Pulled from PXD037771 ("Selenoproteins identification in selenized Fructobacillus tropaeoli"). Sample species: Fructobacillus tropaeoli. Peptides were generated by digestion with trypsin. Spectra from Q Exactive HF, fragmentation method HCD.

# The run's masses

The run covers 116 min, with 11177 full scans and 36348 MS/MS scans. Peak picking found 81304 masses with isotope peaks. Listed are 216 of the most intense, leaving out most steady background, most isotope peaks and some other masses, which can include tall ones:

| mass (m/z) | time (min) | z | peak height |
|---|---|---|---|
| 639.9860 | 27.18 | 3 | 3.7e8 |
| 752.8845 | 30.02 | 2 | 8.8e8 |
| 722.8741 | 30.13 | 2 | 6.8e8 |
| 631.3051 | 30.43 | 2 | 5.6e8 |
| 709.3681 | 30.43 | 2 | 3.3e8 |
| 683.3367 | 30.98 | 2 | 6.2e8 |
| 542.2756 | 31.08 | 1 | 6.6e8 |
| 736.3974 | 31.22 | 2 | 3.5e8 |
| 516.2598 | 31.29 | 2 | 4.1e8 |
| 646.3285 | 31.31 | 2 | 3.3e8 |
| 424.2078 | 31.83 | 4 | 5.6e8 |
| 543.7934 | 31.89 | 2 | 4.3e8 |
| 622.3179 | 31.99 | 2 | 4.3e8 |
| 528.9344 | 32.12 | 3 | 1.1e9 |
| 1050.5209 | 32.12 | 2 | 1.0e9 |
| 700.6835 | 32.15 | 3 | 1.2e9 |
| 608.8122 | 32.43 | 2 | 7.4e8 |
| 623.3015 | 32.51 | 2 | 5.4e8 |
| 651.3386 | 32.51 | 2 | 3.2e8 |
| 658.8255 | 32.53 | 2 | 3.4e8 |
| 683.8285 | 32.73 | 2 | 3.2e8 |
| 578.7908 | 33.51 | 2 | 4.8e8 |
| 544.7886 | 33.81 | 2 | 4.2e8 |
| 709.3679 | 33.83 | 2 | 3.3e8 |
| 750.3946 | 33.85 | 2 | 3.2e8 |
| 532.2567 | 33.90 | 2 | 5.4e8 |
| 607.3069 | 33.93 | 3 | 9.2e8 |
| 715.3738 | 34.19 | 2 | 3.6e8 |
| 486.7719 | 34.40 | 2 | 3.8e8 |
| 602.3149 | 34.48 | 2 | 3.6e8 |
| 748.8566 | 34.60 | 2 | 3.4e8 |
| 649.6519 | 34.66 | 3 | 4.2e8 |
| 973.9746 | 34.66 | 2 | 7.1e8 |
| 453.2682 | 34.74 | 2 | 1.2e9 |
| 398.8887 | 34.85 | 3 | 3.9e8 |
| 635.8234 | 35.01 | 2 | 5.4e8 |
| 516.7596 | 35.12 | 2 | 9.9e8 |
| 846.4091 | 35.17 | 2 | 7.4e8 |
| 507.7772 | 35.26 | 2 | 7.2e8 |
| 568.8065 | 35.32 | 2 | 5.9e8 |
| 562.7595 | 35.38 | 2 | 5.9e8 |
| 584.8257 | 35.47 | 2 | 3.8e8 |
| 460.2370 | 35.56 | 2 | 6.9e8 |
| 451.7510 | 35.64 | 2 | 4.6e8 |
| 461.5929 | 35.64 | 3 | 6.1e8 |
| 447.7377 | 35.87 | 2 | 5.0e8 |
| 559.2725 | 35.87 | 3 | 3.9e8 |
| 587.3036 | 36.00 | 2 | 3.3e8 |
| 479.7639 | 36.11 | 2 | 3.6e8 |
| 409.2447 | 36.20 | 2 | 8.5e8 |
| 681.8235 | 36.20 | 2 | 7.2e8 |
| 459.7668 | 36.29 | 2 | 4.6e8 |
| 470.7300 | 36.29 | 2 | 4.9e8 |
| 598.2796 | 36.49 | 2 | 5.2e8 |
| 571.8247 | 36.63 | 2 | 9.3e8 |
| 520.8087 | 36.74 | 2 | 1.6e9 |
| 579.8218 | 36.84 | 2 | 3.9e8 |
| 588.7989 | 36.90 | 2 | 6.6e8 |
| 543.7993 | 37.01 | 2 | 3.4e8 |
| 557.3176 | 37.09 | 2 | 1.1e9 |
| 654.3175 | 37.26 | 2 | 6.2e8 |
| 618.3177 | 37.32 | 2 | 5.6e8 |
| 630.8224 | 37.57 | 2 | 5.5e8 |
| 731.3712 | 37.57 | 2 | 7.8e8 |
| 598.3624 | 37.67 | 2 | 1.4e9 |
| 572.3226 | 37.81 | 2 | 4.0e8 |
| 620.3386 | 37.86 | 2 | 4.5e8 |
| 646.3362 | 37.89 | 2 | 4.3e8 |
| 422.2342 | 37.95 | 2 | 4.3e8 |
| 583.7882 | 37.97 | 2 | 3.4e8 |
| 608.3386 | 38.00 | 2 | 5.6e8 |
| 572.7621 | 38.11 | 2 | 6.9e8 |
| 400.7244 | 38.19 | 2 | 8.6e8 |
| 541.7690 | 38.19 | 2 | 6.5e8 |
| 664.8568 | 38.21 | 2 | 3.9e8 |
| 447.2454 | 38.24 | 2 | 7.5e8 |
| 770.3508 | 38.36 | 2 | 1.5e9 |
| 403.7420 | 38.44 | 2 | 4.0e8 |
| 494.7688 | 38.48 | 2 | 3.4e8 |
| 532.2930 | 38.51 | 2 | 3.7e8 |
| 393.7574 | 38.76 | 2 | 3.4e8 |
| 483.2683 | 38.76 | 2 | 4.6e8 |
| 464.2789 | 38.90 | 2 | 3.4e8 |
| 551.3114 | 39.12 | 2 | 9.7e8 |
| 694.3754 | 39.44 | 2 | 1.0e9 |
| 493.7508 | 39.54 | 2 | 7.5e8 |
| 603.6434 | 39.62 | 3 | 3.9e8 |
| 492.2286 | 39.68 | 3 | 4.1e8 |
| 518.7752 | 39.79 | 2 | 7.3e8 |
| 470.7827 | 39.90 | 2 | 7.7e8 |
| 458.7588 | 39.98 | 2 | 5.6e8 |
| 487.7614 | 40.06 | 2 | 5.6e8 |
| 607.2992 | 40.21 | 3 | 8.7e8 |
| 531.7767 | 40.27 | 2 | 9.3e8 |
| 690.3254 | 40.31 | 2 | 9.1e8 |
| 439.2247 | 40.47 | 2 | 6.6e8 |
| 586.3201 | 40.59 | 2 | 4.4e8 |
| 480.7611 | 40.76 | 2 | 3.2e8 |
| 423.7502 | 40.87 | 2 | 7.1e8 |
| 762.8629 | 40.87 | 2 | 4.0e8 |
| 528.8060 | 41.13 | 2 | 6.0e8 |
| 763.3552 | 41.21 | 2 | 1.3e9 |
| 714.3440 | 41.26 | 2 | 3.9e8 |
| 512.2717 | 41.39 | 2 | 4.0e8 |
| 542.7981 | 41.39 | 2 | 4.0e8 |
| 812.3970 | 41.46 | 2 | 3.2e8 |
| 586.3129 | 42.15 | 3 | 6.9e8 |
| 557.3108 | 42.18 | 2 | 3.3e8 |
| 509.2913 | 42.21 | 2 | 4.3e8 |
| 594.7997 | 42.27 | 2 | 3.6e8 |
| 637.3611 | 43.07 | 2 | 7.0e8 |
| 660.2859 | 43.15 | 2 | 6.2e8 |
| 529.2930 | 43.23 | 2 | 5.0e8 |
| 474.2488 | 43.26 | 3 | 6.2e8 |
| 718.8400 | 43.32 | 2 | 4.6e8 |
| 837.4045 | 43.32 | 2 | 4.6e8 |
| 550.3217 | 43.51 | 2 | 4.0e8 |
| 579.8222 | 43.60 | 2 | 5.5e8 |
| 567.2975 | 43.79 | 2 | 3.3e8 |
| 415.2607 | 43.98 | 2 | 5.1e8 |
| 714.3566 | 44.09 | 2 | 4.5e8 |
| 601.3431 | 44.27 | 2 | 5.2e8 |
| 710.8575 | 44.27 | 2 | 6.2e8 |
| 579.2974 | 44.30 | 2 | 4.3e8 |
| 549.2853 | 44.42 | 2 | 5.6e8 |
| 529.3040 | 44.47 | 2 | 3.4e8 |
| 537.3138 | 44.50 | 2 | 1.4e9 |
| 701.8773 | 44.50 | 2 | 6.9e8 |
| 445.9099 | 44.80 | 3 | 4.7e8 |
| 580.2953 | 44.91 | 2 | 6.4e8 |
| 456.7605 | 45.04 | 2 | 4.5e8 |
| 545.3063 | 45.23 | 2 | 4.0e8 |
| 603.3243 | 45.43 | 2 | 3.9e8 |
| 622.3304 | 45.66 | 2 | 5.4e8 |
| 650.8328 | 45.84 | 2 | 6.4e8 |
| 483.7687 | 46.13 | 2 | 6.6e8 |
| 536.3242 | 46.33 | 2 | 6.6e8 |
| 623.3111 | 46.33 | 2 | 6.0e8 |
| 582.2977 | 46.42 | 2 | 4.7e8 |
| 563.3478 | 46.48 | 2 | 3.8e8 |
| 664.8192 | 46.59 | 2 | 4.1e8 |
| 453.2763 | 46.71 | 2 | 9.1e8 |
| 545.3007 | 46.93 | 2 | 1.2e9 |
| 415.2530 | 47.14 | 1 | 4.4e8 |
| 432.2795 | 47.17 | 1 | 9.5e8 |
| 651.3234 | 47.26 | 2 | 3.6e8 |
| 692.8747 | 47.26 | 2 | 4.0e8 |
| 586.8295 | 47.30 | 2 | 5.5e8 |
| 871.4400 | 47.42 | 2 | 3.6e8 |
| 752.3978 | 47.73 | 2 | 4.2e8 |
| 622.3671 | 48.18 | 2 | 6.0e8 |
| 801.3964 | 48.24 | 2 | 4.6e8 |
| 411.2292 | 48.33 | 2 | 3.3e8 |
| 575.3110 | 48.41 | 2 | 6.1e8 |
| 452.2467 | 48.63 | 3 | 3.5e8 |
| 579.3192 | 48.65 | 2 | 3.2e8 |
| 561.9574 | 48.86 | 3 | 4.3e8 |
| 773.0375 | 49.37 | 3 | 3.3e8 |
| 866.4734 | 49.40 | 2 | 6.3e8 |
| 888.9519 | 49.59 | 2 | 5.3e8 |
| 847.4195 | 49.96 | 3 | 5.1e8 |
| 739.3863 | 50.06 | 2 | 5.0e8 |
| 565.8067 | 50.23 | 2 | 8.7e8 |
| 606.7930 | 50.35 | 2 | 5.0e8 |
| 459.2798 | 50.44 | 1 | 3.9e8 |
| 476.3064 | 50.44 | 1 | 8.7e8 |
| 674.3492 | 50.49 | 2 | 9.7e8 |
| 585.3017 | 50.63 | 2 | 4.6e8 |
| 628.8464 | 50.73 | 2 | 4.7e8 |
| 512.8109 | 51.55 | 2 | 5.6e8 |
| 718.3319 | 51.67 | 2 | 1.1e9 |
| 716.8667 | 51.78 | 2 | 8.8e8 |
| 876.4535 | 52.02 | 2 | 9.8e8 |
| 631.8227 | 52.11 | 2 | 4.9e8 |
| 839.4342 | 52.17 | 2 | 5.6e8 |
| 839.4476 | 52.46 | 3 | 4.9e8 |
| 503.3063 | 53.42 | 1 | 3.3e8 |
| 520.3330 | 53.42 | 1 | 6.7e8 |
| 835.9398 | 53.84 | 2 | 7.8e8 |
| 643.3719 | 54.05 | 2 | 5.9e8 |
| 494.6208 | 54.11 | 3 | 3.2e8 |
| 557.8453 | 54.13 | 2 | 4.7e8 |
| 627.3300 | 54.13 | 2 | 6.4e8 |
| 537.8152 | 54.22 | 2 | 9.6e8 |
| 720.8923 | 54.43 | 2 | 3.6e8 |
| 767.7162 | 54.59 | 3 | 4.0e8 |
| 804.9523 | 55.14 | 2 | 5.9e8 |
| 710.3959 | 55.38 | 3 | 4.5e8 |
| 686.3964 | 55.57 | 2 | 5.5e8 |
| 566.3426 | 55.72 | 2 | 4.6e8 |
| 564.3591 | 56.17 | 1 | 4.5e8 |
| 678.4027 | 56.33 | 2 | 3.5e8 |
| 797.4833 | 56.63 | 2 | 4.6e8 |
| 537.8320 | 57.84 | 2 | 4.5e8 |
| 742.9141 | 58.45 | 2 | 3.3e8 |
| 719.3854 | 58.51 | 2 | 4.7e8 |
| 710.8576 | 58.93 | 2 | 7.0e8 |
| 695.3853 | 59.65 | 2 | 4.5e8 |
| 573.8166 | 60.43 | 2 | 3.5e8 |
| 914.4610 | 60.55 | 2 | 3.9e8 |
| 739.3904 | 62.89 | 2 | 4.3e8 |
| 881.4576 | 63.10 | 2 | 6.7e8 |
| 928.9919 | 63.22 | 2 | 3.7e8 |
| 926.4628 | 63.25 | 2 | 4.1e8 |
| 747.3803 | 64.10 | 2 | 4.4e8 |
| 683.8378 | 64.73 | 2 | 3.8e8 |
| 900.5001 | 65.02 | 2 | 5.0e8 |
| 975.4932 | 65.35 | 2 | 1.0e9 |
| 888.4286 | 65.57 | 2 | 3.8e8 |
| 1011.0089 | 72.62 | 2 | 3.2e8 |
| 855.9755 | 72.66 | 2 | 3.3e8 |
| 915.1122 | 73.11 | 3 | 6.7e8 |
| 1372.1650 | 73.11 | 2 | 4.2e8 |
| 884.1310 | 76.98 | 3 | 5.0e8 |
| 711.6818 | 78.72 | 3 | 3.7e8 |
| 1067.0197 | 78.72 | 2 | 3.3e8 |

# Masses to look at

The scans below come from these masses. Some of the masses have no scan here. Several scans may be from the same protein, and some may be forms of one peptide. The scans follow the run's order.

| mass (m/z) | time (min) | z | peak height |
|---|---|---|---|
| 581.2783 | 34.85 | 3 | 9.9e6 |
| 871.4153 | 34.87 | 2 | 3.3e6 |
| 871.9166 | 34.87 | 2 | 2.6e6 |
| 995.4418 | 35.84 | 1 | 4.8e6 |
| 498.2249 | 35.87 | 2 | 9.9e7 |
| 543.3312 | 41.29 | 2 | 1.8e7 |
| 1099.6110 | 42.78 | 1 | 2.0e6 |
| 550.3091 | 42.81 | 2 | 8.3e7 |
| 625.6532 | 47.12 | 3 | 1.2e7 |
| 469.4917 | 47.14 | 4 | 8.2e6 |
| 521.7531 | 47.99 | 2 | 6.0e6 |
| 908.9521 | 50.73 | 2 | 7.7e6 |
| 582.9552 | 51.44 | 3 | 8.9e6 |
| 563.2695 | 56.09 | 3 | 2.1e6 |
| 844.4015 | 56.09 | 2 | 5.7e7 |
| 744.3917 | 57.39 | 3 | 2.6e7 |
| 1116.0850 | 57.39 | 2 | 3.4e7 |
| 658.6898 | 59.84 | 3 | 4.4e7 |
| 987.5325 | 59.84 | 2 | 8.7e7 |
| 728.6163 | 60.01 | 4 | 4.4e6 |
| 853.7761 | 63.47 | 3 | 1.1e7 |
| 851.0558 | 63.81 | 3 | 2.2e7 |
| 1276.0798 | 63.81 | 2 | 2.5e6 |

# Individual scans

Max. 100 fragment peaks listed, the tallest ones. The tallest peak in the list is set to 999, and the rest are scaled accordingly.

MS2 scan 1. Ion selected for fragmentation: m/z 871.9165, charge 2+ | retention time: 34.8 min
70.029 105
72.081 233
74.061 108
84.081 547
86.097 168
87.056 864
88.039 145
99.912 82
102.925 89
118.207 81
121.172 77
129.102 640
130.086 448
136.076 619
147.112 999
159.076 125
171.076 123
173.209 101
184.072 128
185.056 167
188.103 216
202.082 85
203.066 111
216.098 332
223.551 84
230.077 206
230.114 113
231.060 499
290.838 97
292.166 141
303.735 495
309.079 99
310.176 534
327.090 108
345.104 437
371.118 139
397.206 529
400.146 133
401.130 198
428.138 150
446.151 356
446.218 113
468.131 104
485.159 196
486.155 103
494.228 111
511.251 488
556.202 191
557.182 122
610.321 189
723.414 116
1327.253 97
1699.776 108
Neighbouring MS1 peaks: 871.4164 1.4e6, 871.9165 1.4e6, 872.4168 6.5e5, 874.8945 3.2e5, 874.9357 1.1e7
Fragment assignments:
- y1, 147.112
- immonium N, 87.056
- y1-H2O, 129.102
- immonium Y, 136.076
- immonium K-NH3, 84.081
- y2, 310.176
- y3, 397.206
- b2, 231.060
- y4, 511.251
- y1-NH3, 130.086
- b3, 345.104
- b4, 446.151
- internal NT, 216.098
- immonium V, 72.081
- internal NT-CO, 188.103
- internal DN, 230.077
- b5-H2O, 485.159
- b6-H2O, 556.202
- y5, 610.321
- immonium L/I, 86.097
- b4-H2O, 428.138
- a1, 88.039
- y2-H2O, 292.166
- internal NS-H2O, 184.072
- internal TG, 159.076
- b6-NH3, 557.182
- internal TGA, 230.114
- a2, 203.066
- y4-NH3, 494.228
- immonium T, 74.061
- b3-H2O, 327.090
- internal NS, 202.082
What it could be:
1) DDNTGATTDKLVNSYK picked at isotope +1 (confidence 99%)

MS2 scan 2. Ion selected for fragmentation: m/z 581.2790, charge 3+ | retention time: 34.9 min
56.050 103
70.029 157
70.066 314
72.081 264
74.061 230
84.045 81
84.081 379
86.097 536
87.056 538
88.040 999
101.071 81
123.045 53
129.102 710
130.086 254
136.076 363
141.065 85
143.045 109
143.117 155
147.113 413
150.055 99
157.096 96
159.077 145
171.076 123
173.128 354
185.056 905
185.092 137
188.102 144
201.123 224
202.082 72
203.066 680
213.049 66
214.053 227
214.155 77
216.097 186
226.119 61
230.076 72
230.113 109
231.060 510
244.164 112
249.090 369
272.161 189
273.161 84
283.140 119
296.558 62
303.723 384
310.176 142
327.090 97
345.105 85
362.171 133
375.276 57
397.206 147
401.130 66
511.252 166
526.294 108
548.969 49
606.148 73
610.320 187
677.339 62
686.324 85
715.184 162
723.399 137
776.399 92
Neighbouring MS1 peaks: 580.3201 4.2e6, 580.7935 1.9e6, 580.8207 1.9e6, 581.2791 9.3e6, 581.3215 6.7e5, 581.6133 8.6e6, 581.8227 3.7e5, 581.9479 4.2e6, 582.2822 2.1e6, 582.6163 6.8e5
Fragment assignments:
- a1, 88.040
- y1-H2O, 129.102
- a2, 203.066
- immonium N, 87.056
- immonium L/I, 86.097
- b2, 231.060
- y1, 147.113
- immonium K-NH3, 84.081
- immonium Y, 136.076
- immonium V, 72.081
- y1-NH3, 130.086
- y1^2, 74.061
- y5, 610.320
- y4, 511.252
- y3, 397.206
- y2, 310.176
- y6, 723.399
- internal TGA, 230.113
- b3-H2O, 327.090
- b3, 345.105
- b2-H2O, 213.049
What it could be:
1) DDNTGATTDKLVNSYK (confidence 99%)

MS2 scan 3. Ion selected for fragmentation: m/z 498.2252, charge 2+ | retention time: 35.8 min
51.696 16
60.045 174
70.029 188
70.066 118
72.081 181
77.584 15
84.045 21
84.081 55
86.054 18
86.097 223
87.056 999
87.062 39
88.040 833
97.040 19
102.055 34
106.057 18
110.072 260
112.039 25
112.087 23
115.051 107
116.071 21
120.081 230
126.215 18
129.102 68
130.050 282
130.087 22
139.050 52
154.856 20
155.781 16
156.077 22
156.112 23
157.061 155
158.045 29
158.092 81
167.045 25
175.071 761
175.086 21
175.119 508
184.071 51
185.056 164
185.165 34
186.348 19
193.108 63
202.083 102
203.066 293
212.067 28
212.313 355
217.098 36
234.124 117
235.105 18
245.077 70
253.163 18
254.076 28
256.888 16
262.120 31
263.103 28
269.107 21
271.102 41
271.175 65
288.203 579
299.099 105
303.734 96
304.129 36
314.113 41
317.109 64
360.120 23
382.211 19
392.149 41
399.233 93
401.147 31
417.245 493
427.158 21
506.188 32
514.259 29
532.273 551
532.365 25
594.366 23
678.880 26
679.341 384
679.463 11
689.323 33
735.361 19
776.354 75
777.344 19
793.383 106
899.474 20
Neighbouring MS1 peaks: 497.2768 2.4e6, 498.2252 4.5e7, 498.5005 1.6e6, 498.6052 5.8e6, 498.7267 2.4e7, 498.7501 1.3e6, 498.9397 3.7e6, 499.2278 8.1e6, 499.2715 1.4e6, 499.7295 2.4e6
Fragment assignments:
- immonium N, 87.056
- a1, 88.040
- a2, 175.071
- y2, 288.203
- y4, 532.273
- y1, 175.119
- y3, 417.245
- y5, 679.341
- b2, 203.066
- immonium F, 120.081
- immonium L/I, 86.097
- immonium S, 60.045
- b2-H2O, 185.056
- internal NF-CO, 234.124
- y6, 793.383
- b3-H2O, 299.099
- internal SN, 202.083
- y3-H2O, 399.233
- y1-NH3, 158.092
- y6-NH3, 776.354
- internal DE, 245.077
- y2-NH3, 271.175
- b3, 317.109
- internal SN-H2O, 184.071
- immonium E, 102.055
- internal NFDE, 506.188
- internal NF, 262.120
- y4-H2O, 514.259
- internal FD, 263.103
- immonium R-NH3, 112.087
- immonium E-H2O, 84.045
What it could be:
1) DSNFDEIR (confidence 99%)

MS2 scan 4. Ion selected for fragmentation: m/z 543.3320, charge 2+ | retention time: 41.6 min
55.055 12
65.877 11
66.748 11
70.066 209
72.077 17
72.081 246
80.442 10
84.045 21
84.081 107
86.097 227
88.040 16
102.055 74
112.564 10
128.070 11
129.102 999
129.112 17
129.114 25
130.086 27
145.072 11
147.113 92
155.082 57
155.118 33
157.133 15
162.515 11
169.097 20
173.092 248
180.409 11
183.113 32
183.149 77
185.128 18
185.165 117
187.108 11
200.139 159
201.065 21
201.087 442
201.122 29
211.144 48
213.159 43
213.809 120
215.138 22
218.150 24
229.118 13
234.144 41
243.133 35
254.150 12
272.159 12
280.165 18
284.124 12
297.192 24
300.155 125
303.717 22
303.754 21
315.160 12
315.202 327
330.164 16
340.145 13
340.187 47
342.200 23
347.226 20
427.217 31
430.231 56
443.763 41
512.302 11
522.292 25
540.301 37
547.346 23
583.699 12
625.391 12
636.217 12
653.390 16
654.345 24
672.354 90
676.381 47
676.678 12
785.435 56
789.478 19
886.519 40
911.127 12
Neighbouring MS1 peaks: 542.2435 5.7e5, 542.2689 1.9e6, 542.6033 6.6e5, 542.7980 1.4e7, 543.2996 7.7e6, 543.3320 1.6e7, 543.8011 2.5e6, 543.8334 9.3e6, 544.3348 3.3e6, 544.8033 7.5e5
Fragment assignments:
- y1-H2O, 129.102
- immonium L/I, 86.097
- immonium P, 70.066
- b2, 200.139
- immonium K-NH3, 84.081
- y1, 147.113
- immonium E, 102.055
- internal PLE, 340.187
- y6, 676.381
- y2, 234.144
- y8^2, 443.763
- y8, 886.519
- internal PLESL, 540.301
- b2-NH3, 183.113
- internal PLES, 427.217
- y1-NH3, 130.086
- b5-NH3, 522.292
- b3, 297.192
- y5, 547.346
- immonium E-H2O, 84.045
- y3, 347.226
- y7, 789.478
- b3-NH3, 280.165
- internal LES, 330.164
- internal PLESLL, 653.390
What it could be:
1) AKPLESLLSK (confidence 99%)
Probable co-eluting peptide: AEVIEIDPAK (2+), giving b2 201.087, y2 218.150, b3 300.155, y3 315.202, y4 430.231, y6 672.354, y7 785.435

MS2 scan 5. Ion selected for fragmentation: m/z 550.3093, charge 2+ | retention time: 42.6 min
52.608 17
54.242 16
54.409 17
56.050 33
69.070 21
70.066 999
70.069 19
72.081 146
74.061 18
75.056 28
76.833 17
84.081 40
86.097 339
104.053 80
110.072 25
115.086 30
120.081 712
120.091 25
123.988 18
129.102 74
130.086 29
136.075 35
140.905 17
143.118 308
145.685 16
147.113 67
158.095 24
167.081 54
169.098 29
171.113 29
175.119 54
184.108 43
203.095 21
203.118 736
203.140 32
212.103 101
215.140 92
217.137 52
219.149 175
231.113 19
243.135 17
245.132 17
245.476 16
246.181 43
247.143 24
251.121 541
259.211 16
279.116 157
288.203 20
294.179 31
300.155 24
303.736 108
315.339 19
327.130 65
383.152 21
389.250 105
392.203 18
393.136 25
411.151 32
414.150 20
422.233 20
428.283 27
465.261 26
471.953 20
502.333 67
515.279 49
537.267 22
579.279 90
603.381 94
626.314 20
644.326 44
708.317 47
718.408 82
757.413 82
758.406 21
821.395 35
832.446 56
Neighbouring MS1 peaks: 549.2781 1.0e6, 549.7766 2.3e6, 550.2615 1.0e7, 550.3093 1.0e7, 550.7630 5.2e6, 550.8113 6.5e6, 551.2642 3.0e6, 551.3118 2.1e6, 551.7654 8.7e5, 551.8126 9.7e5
Fragment assignments:
- immonium P, 70.066
- immonium L/I, 86.097
- a2, 143.118
- y3, 389.250
- y5, 603.381
- y6, 718.408
- y4, 502.333
- internal PND, 327.130
- y7, 832.446
- y1, 175.119
- b2, 171.113
- y2, 288.203
- immonium T, 74.061
What it could be:
1) GIPNDTITLR (confidence 99%)

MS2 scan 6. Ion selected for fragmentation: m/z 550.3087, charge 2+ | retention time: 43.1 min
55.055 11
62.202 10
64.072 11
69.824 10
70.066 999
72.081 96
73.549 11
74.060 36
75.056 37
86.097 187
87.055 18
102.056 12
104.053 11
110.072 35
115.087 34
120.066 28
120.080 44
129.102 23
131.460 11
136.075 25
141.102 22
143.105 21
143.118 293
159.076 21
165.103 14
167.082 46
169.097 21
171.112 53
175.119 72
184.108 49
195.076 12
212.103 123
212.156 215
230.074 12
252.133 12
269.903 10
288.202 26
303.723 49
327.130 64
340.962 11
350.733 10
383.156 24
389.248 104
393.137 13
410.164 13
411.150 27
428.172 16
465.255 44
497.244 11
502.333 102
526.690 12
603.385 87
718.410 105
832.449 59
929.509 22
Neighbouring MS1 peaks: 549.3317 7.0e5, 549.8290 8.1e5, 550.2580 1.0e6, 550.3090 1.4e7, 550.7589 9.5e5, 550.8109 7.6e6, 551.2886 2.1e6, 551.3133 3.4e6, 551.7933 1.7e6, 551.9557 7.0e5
The same precursor as scan 5 and at about the same time. Recurring here: scan 5's b2, y1, y2, y3, y4, y5, y6 and y7.
Fragment assignments:
- immonium P, 70.066
- a2, 143.118
- immonium L/I, 86.097
- internal PN, 212.103
- y6, 718.410
- y3, 389.248
- y4, 502.333
- y5, 603.385
- y1, 175.119
- internal PND, 327.130
- y7, 832.449
- b2, 171.112
- internal PN-CO, 184.108
- y8^2, 465.255
- immonium T, 74.060
- y2, 288.202
- y8, 929.509
- immonium N, 87.055
- internal ND, 230.074
What it could be:
1) GIPNDTITLR (confidence 99%)

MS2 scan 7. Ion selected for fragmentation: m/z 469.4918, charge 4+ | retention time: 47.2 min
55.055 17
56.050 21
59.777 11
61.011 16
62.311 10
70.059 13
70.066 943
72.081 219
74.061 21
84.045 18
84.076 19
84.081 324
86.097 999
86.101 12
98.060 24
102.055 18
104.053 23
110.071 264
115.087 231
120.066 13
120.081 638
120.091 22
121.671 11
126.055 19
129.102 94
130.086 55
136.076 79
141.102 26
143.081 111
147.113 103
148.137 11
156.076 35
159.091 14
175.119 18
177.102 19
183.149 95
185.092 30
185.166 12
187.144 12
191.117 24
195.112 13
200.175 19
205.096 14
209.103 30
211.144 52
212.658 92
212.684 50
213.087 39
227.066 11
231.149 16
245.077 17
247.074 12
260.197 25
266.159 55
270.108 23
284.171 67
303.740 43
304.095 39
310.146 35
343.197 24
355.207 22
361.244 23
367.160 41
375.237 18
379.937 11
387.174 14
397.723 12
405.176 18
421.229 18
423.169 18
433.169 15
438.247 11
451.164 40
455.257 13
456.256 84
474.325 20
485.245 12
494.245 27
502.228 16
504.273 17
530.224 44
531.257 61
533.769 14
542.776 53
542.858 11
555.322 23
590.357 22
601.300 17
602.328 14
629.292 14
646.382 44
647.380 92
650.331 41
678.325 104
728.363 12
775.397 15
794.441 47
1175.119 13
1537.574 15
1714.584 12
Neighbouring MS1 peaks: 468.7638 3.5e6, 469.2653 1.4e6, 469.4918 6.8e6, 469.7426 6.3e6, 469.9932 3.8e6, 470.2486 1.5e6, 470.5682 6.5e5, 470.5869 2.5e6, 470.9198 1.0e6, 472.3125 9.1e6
Fragment assignments:
- immonium L/I, 86.097
- immonium P, 70.066
- immonium F, 120.081
- immonium K-NH3, 84.081
- immonium H, 110.071
- immonium V, 72.081
- b6, 678.325
- y1, 147.113
- y1-H2O, 129.102
- y4, 456.256
- immonium Y, 136.076
- y2, 284.171
- b5, 531.257
- y1-NH3, 130.086
- y2-H2O, 266.159
- y10^2, 542.776
- b2-NH3, 211.144
- internal PPDGY, 530.224
- a6, 650.331
- internal PPDG, 367.160
- internal DMGF, 451.164
- internal DMG, 304.095
- internal PD, 213.087
- internal PD-CO, 185.092
- internal AH, 209.103
- y9^2, 494.245
- b3, 343.197
- y5, 555.322
- immonium M, 104.053
- internal PDG, 270.108
- y3, 355.207
- y1^2, 74.061
- internal GF-CO, 177.102
- a2, 200.175
- internal PDGY, 433.169
- y7, 775.397
- y10-H2O^2, 533.769
- internal GF, 205.096
- internal PPDGYV, 629.292
- internal PP, 195.112
- y9-H2O^2, 485.245
- internal DM, 247.074
- y4-H2O, 438.247
What it could be:
1) KVDMGFLPPDGYVTAHK (confidence 99%)

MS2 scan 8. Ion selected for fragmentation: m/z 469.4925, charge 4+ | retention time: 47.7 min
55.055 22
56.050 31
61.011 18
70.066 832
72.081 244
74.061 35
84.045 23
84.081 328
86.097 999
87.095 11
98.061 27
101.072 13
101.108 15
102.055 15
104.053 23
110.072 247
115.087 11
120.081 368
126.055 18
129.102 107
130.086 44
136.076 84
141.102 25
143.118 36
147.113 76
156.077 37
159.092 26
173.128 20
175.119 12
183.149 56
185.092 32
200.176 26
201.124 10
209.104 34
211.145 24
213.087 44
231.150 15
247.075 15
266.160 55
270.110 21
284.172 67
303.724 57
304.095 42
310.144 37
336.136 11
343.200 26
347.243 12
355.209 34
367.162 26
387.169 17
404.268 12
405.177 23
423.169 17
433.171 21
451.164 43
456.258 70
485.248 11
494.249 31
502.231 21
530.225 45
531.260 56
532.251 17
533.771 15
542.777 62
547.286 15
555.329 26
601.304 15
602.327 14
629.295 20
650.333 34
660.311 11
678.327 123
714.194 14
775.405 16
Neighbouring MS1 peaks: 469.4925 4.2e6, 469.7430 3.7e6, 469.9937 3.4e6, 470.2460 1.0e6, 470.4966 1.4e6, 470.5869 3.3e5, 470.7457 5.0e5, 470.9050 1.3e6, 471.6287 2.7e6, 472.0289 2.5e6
Same precursor as scan 7 and at about the same time. Recurring here: scan 7's y1^2, y2, y3, y4, y5, y7, y9^2 and y10^2.
Fragment assignments:
- immonium L/I, 86.097
- immonium P, 70.066
- immonium F, 120.081
- immonium K-NH3, 84.081
- immonium H, 110.072
- immonium V, 72.081
- b6, 678.327
- y1-H2O, 129.102
- immonium Y, 136.076
- y1, 147.113
- y4, 456.258
- y2, 284.172
- y10^2, 542.777
- b5, 531.260
- y2-H2O, 266.160
- internal PPDGY, 530.225
- y1-NH3, 130.086
- internal PD, 213.087
- internal DMGF, 451.164
- internal DMG, 304.095
- y1^2, 74.061
- a6, 650.333
- y3, 355.209
- internal AH, 209.104
- internal PD-CO, 185.092
- y9^2, 494.249
- a2, 200.176
- y5, 555.329
- b3, 343.200
- internal PPDG, 367.162
- b2-NH3, 211.145
- immonium M, 104.053
- internal PDGY, 433.171
- internal PDG, 270.110
- internal PPDGYV, 629.295
- internal VT-CO, 173.128
- y7, 775.405
- y10-H2O^2, 533.771
- a1, 101.108
- internal DM, 247.075
- y9-H2O^2, 485.248
- internal MGF, 336.136
- b6-H2O, 660.311
- internal VT, 201.124
What it could be:
1) KVDMGFLPPDGYVTAHK (confidence 99%)

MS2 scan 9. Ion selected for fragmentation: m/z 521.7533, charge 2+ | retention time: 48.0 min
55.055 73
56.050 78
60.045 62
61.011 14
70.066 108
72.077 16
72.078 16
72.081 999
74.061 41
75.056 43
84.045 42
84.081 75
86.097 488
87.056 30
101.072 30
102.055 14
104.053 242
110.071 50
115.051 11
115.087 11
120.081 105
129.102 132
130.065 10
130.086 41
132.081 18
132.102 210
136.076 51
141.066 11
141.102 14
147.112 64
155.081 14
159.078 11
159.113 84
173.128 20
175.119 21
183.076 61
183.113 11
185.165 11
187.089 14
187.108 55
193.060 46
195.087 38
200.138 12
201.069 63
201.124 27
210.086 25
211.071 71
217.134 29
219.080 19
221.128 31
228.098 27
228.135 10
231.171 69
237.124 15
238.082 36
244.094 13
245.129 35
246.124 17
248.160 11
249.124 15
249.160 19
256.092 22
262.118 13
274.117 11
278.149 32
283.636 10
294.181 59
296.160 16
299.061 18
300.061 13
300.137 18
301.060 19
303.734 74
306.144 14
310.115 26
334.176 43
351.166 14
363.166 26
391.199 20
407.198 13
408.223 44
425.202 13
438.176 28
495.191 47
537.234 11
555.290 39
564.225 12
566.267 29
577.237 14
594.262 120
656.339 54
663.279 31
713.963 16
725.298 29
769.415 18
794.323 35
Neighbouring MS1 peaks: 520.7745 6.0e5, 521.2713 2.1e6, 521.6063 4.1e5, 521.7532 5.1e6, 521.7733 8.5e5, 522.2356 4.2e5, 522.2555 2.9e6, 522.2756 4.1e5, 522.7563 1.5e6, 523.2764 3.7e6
Fragment assignments:
- immonium V, 72.081
- immonium L/I, 86.097
- immonium M, 104.053
- y1, 132.102
- b6, 594.262
- internal SV-CO, 159.113
- y2, 231.171
- internal MS-H2O, 201.069
- immonium S, 60.045
- internal SV, 187.108
- immonium H, 110.071
- b5, 495.191
- immonium Q-NH3, 84.045
- b2, 195.087
- b8-H2O, 794.323
- immonium Q, 101.072
- b7, 725.298
- a6, 566.267
- b4, 438.176
- b3, 310.115
- internal MS, 219.080
- b6-NH3, 577.237
- internal DQ, 244.094
What it could be:
1) GHDQGVMSVL (confidence 99%)

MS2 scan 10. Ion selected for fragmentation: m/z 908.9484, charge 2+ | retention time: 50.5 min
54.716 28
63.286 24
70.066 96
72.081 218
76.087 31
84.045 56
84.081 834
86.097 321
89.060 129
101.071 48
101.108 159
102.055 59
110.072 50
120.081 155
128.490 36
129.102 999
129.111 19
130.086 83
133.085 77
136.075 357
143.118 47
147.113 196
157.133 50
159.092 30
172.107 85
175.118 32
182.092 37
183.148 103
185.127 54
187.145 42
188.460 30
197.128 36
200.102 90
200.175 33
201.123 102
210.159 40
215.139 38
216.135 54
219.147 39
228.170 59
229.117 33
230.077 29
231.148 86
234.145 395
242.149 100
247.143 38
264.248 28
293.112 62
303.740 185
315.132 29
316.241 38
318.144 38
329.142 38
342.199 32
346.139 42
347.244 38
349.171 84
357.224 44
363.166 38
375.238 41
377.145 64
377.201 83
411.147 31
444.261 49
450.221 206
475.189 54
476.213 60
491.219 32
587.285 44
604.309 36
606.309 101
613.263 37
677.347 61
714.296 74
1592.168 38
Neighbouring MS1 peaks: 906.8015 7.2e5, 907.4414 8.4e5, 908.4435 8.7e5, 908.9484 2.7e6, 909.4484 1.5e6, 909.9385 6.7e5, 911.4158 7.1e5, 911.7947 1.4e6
Fragment assignments:
- y1-H2O, 129.102
- immonium K-NH3, 84.081
- y2, 234.145
- immonium Y, 136.075
- immonium V, 72.081
- y4, 450.221
- y1, 147.113
- a1, 101.108
- immonium F, 120.081
- y6, 606.309
- y3, 349.171
- y1-NH3, 130.086
- internal FND, 377.145
- y7, 677.347
- internal VFND, 476.213
- b2, 228.170
- y2-H2O, 216.135
- b3-H2O, 357.224
- b5-NH3, 587.285
- b3, 375.238
- b2-H2O, 210.159
- a3, 347.244
- internal NDV, 329.142
- b5, 604.309
- a2, 200.175
- immonium W, 159.092
What it could be:
1) KVFNDVYSWAGVTDSK picked at isotope +1 (confidence 99%)

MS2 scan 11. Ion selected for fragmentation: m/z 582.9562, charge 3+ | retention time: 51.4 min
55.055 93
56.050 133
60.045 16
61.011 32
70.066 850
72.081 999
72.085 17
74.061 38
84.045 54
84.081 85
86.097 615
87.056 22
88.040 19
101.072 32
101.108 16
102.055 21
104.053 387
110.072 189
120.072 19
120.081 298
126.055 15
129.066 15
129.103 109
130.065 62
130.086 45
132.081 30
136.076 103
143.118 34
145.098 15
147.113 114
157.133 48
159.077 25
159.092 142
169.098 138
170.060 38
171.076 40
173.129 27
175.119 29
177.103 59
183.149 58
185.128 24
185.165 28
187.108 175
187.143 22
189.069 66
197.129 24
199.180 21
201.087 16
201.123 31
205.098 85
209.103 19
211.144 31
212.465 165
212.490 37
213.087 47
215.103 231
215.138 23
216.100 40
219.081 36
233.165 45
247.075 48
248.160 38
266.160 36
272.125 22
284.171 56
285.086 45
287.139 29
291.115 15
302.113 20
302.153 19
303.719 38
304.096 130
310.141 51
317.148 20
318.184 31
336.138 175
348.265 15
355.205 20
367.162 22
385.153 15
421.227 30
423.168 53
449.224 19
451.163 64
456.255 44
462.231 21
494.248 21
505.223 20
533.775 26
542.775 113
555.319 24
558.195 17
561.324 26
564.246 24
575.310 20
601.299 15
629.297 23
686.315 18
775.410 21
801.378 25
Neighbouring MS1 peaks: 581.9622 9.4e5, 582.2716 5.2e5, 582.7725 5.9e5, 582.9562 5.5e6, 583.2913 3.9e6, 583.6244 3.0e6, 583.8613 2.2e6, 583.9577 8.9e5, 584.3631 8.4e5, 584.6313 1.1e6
Relative to scan 7, this peptide measures about 128.09 Da lighter. The peaks in common include scan 7's y1^2, y2, y3, y4, y5, y7, y9^2 and y10^2. Moved by the same mass: scan 7's b3 to 215.103 (b2 here).
Fragment assignments:
- immonium V, 72.081
- immonium P, 70.066
- immonium L/I, 86.097
- immonium M, 104.053
- immonium F, 120.081
- b2, 215.103
- immonium H, 110.072
- a2, 187.108
- internal MGF, 336.138
- internal DMG, 304.096
- y1, 147.113
- y10^2, 542.775
- y1-H2O, 129.103
- immonium Y, 136.076
- immonium K-NH3, 84.081
- internal GF, 205.098
- internal MG, 189.069
- internal DMGF, 451.163
- internal GF-CO, 177.103
- internal LP-CO, 183.149
- y2, 284.171
- internal PPD, 310.141
- internal DM, 247.075
- internal PD, 213.087
- y1-NH3, 130.086
- y4, 456.255
- y1^2, 74.061
- y2-H2O, 266.160
- internal DM-CO, 219.081
- internal GFL, 318.184
- internal LP, 211.144
- internal VT, 201.123
- internal VT-CO, 173.129
- y10-H2O^2, 533.775
- y5, 555.319
- internal PPDGYV, 629.297
- internal PPDG, 367.162
- y7, 775.410
- y9^2, 494.248
- y3, 355.205
- internal MGFL, 449.224
- immonium D, 88.040
- internal AH, 209.103
- immonium K, 101.108
- b4-H2O, 385.153
What it could be:
1) VDMGFLPPDGYVTAHK (confidence 99%)

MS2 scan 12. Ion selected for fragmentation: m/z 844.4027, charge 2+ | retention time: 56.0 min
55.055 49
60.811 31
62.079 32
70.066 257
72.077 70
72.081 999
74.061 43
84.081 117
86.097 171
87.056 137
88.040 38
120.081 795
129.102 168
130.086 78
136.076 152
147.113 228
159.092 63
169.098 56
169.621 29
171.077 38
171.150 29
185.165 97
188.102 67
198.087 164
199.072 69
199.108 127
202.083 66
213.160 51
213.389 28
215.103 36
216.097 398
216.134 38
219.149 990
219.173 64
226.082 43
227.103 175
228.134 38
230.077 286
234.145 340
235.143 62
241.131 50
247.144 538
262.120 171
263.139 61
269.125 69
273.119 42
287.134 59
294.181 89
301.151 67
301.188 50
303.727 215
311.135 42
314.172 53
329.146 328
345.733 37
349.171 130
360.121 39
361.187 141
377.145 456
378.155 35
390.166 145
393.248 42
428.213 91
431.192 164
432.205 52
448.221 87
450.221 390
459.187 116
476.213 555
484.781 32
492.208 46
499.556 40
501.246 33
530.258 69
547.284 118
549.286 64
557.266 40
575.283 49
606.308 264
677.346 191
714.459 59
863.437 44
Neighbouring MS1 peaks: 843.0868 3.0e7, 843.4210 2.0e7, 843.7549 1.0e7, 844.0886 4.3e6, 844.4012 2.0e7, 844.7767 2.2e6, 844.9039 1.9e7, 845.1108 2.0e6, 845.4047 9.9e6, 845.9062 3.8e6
Fragment assignments:
- immonium V, 72.081
- a2, 219.149
- immonium F, 120.081
- b4, 476.213
- b2, 247.144
- internal FND, 377.145
- y4, 450.221
- y2, 234.145
- internal NDV, 329.146
- internal ND, 230.077
- y6, 606.308
- y1, 147.113
- y7, 677.346
- internal FN, 262.120
- y1-H2O, 129.102
- immonium Y, 136.076
- b3, 361.187
- immonium N, 87.056
- y3, 349.171
- a5, 547.284
- immonium K-NH3, 84.081
- b4-NH3, 459.187
- a4, 448.221
- y1-NH3, 130.086
- internal ND-CO, 202.083
- y5, 549.286
- immonium W, 159.092
- internal VY-CO, 235.143
- internal VY, 263.139
- y4-H2O, 432.205
- b5, 575.283
- internal NDVY, 492.208
- immonium T, 74.061
- y10^2, 557.266
- internal AGV, 228.134
- immonium D, 88.040
- y2-H2O, 216.134
- internal DV, 215.103
What it could be:
1) VFNDVYSWAGVTDSK (confidence 99%)

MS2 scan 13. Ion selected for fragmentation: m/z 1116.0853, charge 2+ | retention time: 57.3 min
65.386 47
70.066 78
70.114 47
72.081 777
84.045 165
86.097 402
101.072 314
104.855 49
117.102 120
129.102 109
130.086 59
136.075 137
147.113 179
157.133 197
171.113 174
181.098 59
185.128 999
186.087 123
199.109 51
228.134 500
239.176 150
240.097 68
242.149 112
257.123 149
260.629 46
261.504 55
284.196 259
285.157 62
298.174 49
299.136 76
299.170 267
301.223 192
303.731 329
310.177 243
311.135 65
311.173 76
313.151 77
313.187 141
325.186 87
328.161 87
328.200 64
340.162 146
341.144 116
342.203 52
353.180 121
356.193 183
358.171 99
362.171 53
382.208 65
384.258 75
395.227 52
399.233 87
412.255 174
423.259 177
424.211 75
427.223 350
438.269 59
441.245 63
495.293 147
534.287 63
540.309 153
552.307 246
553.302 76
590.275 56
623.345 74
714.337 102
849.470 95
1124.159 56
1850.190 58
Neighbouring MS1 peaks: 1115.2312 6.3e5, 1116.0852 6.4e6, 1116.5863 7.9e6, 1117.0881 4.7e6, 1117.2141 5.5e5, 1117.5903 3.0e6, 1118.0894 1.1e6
Fragment assignments:
- b2, 185.128
- immonium V, 72.081
- internal VQ, 228.134
- immonium L/I, 86.097
- immonium Q, 101.072
- internal AVQ, 299.170
- b3, 284.196
- y4, 552.307
- y2, 310.177
- a2, 157.133
- internal AVQG, 356.193
- y1, 147.113
- y3, 423.259
- b4, 412.255
- internal AV, 171.113
- immonium E-H2O, 84.045
- b6, 540.309
- internal QGA, 257.123
- immonium Y, 136.075
- internal QG, 186.087
- y1-H2O, 129.102
- internal QGAT, 358.171
- y7, 849.470
- immonium P, 70.066
- a4, 384.258
- b7-H2O, 623.345
- y4-H2O, 534.287
- internal VQG, 285.157
- y1-NH3, 130.086
- internal PT-H2O, 181.098
- internal YPT, 362.171
- internal VEL, 342.203
- b4-NH3, 395.227
- internal PT, 199.109
- internal PTV, 298.174
What it could be:
1) IAVQGATSSAGYIYPTVELYK (confidence 90%)

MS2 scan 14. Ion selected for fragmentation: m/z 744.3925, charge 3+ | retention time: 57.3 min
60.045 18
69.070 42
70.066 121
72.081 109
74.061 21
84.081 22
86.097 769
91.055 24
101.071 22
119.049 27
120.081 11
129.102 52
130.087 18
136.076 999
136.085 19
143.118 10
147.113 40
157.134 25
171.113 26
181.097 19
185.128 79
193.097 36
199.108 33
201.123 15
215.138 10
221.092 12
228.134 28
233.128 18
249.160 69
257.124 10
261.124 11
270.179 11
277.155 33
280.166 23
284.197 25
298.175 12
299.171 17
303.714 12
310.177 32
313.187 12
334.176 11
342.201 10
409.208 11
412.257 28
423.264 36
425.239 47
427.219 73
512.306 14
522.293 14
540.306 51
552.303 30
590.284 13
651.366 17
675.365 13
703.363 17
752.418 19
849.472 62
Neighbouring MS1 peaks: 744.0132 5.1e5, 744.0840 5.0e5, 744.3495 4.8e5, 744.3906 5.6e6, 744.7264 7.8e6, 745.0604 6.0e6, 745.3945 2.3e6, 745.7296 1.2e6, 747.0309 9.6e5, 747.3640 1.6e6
Same neutral mass as scan 13, in a different charge state and at about the same time. Recurring here: that scan's b2, b3, b4, y1, y2, y3, y4 and y7.
Fragment assignments:
- immonium Y, 136.076
- immonium L/I, 86.097
- immonium P, 70.066
- immonium V, 72.081
- b2, 185.128
- internal PTVE, 427.219
- internal YI-CO, 249.160
- y7, 849.472
- y1-H2O, 129.102
- internal PTVEL, 540.306
- y7^2, 425.239
- y1, 147.113
- y3, 423.264
- internal GY-CO, 193.097
- internal YI, 277.155
- internal PT, 199.108
- y2, 310.177
- y4, 552.303
- internal VQ, 228.134
- b4, 412.257
- internal AV, 171.113
- b3, 284.197
- a2, 157.134
- internal PTV-H2O, 280.166
- immonium Q, 101.071
- immonium K-NH3, 84.081
- y1^2, 74.061
- y6, 752.418
- internal PT-H2O, 181.097
- internal YP-CO, 233.128
- immonium S, 60.045
- y1-NH3, 130.087
- internal PTVELY, 703.363
- y5, 651.366
- internal AVQ, 299.171
- internal TV, 201.123
- internal PTV, 298.175
- internal GY, 221.092
- internal GYI, 334.176
- internal YP, 261.124
- internal VEL, 342.201
- internal AV-CO, 143.118
- internal QGA, 257.124
What it could be:
1) IAVQGATSSAGYIYPTVELYK (confidence 99%)

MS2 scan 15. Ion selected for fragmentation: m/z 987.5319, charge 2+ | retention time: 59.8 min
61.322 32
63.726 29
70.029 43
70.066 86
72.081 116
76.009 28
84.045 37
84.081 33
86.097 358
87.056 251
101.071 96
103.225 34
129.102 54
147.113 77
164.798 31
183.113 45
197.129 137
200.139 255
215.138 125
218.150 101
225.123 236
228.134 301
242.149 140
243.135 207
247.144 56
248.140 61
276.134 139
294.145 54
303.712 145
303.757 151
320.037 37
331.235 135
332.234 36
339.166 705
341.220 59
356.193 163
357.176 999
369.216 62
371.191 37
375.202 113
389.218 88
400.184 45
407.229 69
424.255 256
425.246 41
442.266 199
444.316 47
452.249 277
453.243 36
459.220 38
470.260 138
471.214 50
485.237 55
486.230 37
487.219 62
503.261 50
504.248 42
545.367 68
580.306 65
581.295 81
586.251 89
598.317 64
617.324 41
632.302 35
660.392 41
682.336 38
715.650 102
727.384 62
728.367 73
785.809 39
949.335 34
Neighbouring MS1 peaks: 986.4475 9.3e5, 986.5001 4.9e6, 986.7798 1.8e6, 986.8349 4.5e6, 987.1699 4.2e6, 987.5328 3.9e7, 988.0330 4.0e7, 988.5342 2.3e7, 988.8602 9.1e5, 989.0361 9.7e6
Fragment assignments:
- b3, 357.176
- b3-H2O, 339.166
- immonium L/I, 86.097
- internal LN, 228.134
- b4-H2O, 452.249
- y2-H2O, 200.139
- immonium N, 87.056
- b2-H2O, 225.123
- b2, 243.135
- a4, 442.266
- internal NIQ, 356.193
- internal IQ, 242.149
- internal QF, 276.134
- b4, 470.260
- internal VP, 197.129
- y3, 331.235
- a2, 215.138
- immonium V, 72.081
- internal QFV, 375.202
- y2, 218.150
- immonium Q, 101.071
- internal IQF, 389.218
- immonium P, 70.066
- b5-NH3, 581.295
- y1, 147.113
- b6-NH3, 728.367
- y5, 545.367
- b5-H2O, 580.306
- b5, 598.317
- b6-H2O, 727.384
- internal QF-CO, 248.140
- internal LNI, 341.220
- internal FV, 247.144
- y1-H2O, 129.102
- internal NIQF, 503.261
- y4, 444.316
- internal PSSQ, 400.184
- y6, 660.392
- internal VPSS, 371.191
- immonium E-H2O, 84.045
- immonium K-NH3, 84.081
What it could be:
1) ELNIQFVPSSQADTILAK (confidence 99%)

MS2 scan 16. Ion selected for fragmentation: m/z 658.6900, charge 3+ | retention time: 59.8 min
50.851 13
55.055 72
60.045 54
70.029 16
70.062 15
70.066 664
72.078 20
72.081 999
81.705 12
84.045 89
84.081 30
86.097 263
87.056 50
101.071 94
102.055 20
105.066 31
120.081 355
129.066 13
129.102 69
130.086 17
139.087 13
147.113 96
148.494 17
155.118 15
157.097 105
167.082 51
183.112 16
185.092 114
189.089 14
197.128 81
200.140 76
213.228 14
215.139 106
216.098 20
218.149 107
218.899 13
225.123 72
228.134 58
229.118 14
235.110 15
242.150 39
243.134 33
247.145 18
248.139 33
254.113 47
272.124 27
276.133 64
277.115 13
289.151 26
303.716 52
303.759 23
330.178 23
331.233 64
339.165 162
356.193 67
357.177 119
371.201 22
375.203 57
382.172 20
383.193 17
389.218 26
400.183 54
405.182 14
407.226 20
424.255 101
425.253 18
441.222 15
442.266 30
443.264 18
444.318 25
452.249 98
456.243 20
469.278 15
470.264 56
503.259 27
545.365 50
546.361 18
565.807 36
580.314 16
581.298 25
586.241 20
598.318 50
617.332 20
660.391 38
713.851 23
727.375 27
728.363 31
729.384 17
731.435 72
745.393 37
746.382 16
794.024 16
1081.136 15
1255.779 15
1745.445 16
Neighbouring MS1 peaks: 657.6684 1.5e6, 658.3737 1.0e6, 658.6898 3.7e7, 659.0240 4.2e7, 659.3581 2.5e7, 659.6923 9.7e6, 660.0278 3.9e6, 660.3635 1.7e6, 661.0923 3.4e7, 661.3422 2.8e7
The same neutral mass as scan 15, at another charge and at about the same time. The peaks in common include scan 15's b4, b5, y1, y2, y3, y4, y5 and y6.
Fragment assignments:
- immonium V, 72.081
- immonium P, 70.066
- immonium F, 120.081
- immonium L/I, 86.097
- b3-H2O, 339.165
- b3, 357.177
- internal PS, 185.092
- y2, 218.149
- a2, 215.139
- internal PS-CO, 157.097
- b4-H2O, 452.249
- y1, 147.113
- immonium Q, 101.071
- immonium E-H2O, 84.045
- internal VP, 197.128
- y2-H2O, 200.140
- b2-H2O, 225.123
- y7, 731.435
- y1-H2O, 129.102
- internal NIQ, 356.193
- internal QF, 276.133
- y3, 331.233
- internal LN, 228.134
- internal QFV, 375.203
- b4, 470.264
- immonium S, 60.045
- internal PSSQ, 400.183
- internal PS-H2O, 167.082
- immonium N, 87.056
- b5, 598.318
- y5, 545.365
- internal PSS-H2O, 254.113
- internal IQ, 242.150
- y6, 660.391
- b6, 745.393
- y11^2, 565.807
- internal QF-CO, 248.139
- b2, 243.134
- b6-NH3, 728.363
- immonium K-NH3, 84.081
- a4, 442.266
- b6-H2O, 727.375
- internal PSS, 272.124
- internal NIQF, 503.259
- internal IQF, 389.218
- y4, 444.318
- b5-NH3, 581.298
- a1, 102.055
- internal SQ, 216.098
- internal FV, 247.145
- y1-NH3, 130.086
- b5-H2O, 580.314
- internal LNIQ, 469.278
What it could be:
1) ELNIQFVPSSQADTILAK (confidence 99%)

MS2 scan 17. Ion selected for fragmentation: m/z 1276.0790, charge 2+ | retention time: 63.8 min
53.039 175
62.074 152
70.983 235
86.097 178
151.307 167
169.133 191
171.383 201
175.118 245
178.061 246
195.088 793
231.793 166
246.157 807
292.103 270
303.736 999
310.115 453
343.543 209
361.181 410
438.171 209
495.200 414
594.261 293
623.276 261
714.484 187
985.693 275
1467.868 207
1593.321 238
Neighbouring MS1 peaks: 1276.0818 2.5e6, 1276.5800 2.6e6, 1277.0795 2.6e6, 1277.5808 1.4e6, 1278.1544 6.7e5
Relative to scan 9, this peptide measures about 1508.65 Da heavier. The peaks in common include that scan's b2, b3, b4, b5 and b6.
Fragment assignments:
- y2, 246.157
- b2, 195.088
- b3, 310.115
- b5, 495.200
- y3, 361.181
- b6, 594.261
- b3-H2O, 292.103
- y5, 623.276
- y1, 175.118
- b4, 438.171
- immonium L/I, 86.097
What it could be:
1) GHDQGVMSVLNGDTDAAFIFDDAR (confidence 90%)

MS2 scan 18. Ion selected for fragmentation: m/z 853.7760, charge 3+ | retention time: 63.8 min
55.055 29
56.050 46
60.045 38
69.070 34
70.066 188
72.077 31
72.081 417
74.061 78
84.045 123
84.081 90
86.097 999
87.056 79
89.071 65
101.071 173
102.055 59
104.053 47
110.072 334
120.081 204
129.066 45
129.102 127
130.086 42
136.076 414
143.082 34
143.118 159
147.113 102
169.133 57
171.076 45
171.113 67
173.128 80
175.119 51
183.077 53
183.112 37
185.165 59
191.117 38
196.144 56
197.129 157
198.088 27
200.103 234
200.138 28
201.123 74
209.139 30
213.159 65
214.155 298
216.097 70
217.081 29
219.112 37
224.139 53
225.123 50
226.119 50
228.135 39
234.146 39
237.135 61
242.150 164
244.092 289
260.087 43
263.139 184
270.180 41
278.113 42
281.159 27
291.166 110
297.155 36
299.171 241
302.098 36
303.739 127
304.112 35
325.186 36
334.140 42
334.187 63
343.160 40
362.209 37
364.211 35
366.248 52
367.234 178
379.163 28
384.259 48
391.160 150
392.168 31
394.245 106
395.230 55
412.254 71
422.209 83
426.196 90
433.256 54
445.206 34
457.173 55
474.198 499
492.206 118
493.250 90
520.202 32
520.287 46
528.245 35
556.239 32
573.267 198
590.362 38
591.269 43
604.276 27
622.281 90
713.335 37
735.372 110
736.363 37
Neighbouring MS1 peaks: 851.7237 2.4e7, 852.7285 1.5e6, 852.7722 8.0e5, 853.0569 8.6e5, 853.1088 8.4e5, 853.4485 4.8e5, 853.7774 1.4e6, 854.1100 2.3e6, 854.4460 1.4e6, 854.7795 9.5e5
Fragment assignments:
- immonium L/I, 86.097
- immonium V, 72.081
- immonium Y, 136.076
- immonium H, 110.072
- a2, 214.155
- b3, 299.171
- immonium P, 70.066
- internal GIPV, 367.234
- a1, 101.071
- b2, 242.150
- internal LG-CO, 143.118
- internal PV, 197.129
- y1-H2O, 129.102
- immonium E-H2O, 84.045
- y3, 291.166
- y7, 735.372
- b4-H2O, 394.245
- y1, 147.113
- immonium K-NH3, 84.081
- y5, 493.250
- y6, 622.281
- y4, 422.209
- internal SI-CO, 173.128
- immonium N, 87.056
- y1^2, 74.061
- internal SI, 201.123
- b4, 412.254
- internal NT, 216.097
- internal LG, 171.113
- internal VI, 213.159
- internal PVH, 334.187
- internal VH, 237.135
- immonium E, 102.055
- internal VI-CO, 185.165
- internal PV-CO, 169.133
- b4-NH3, 395.230
- internal PVHV, 433.256
- b2-H2O, 224.139
- b2-NH3, 225.123
- a4, 384.259
- immonium M, 104.053
- internal PVHVS, 520.287
- y1-NH3, 130.086
- internal YN, 278.113
- y2, 234.146
- b6-H2O, 590.362
- immonium S, 60.045
- internal SI-H2O, 183.112
- internal STD, 304.112
- b7-H2O^2, 364.211
- internal VH-CO, 209.139
- internal TD, 217.081
- internal YNT, 379.163
- b3-H2O, 281.159
- y6-H2O, 604.276
- internal NT-H2O, 198.088
What it could be:
1) QLGIPVHVSISTDYNTVIEAMGSK (confidence 90%)

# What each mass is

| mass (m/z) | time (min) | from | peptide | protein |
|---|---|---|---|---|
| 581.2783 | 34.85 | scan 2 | DDNTGATTDKLVNSYK | Periplasmic component (PhnD) (A0ABM9MUD6) |
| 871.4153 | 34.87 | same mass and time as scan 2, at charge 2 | DDNTGATTDKLVNSYK | Periplasmic component (PhnD) (A0ABM9MUD6) |
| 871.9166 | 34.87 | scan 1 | DDNTGATTDKLVNSYK picked at isotope +1 | Periplasmic component (PhnD) (A0ABM9MUD6) |
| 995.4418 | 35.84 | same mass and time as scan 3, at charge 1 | DSNFDEIR | Periplasmic component (PhnD) (A0ABM9MUD6) |
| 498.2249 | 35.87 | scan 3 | DSNFDEIR | Periplasmic component (PhnD) (A0ABM9MUD6) |
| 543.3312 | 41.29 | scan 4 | AKPLESLLSK | Periplasmic component (PhnD) (A0ABM9MUD6) |
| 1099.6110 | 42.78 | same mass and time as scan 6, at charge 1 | GIPNDTITLR | Periplasmic component (PhnD) (A0ABM9MUD6) |
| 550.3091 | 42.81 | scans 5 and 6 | GIPNDTITLR | Periplasmic component (PhnD) (A0ABM9MUD6) |
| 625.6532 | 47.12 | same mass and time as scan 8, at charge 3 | KVDMGFLPPDGYVTAHK | Periplasmic component (PhnD) (A0ABM9MUD6) |
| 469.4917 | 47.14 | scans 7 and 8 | KVDMGFLPPDGYVTAHK | Periplasmic component (PhnD) (A0ABM9MUD6) |
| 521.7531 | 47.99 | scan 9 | GHDQGVMSVL | Periplasmic component (PhnD) (A0ABM9MUD6) |
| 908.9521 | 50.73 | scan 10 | KVFNDVYSWAGVTDSK picked at isotope +1 | Periplasmic component (PhnD) (A0ABM9MUD6) |
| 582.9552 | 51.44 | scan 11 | VDMGFLPPDGYVTAHK | Periplasmic component (PhnD) (A0ABM9MUD6) |
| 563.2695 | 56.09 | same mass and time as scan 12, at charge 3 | VFNDVYSWAGVTDSK | Periplasmic component (PhnD) (A0ABM9MUD6) |
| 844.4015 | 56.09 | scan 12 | VFNDVYSWAGVTDSK | Periplasmic component (PhnD) (A0ABM9MUD6) |
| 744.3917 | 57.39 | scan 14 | IAVQGATSSAGYIYPTVELYK | Periplasmic component (PhnD) (A0ABM9MUD6) |
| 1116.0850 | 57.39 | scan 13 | IAVQGATSSAGYIYPTVELYK | Periplasmic component (PhnD) (A0ABM9MUD6) |
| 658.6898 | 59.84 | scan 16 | ELNIQFVPSSQADTILAK | Periplasmic component (PhnD) (A0ABM9MUD6) |
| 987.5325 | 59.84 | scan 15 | ELNIQFVPSSQADTILAK | Periplasmic component (PhnD) (A0ABM9MUD6) |
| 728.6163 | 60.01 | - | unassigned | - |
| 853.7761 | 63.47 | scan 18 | QLGIPVHVSISTDYNTVIEAMGSK | Periplasmic component (PhnD) (A0ABM9MUD6) |
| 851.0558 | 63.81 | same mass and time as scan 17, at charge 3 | GHDQGVMSVLNGDTDAAFIFDDAR | Periplasmic component (PhnD) (A0ABM9MUD6) |
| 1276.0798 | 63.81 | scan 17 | GHDQGVMSVLNGDTDAAFIFDDAR | Periplasmic component (PhnD) (A0ABM9MUD6) |

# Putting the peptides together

- Scans 1, 2, 3, 4, 5, 6, 7, 8, 9, 10, 11, 12, 13, 14, 15, 16, 17 and 18: 13 peptides of Periplasmic component (PhnD) (R53137_KAKDMLNK_00803, A0ABM9MUD6). These scans cover residues 49-117, 134-149, 171-191, 207-230, 252-261 and 287-310 of its 320 residues.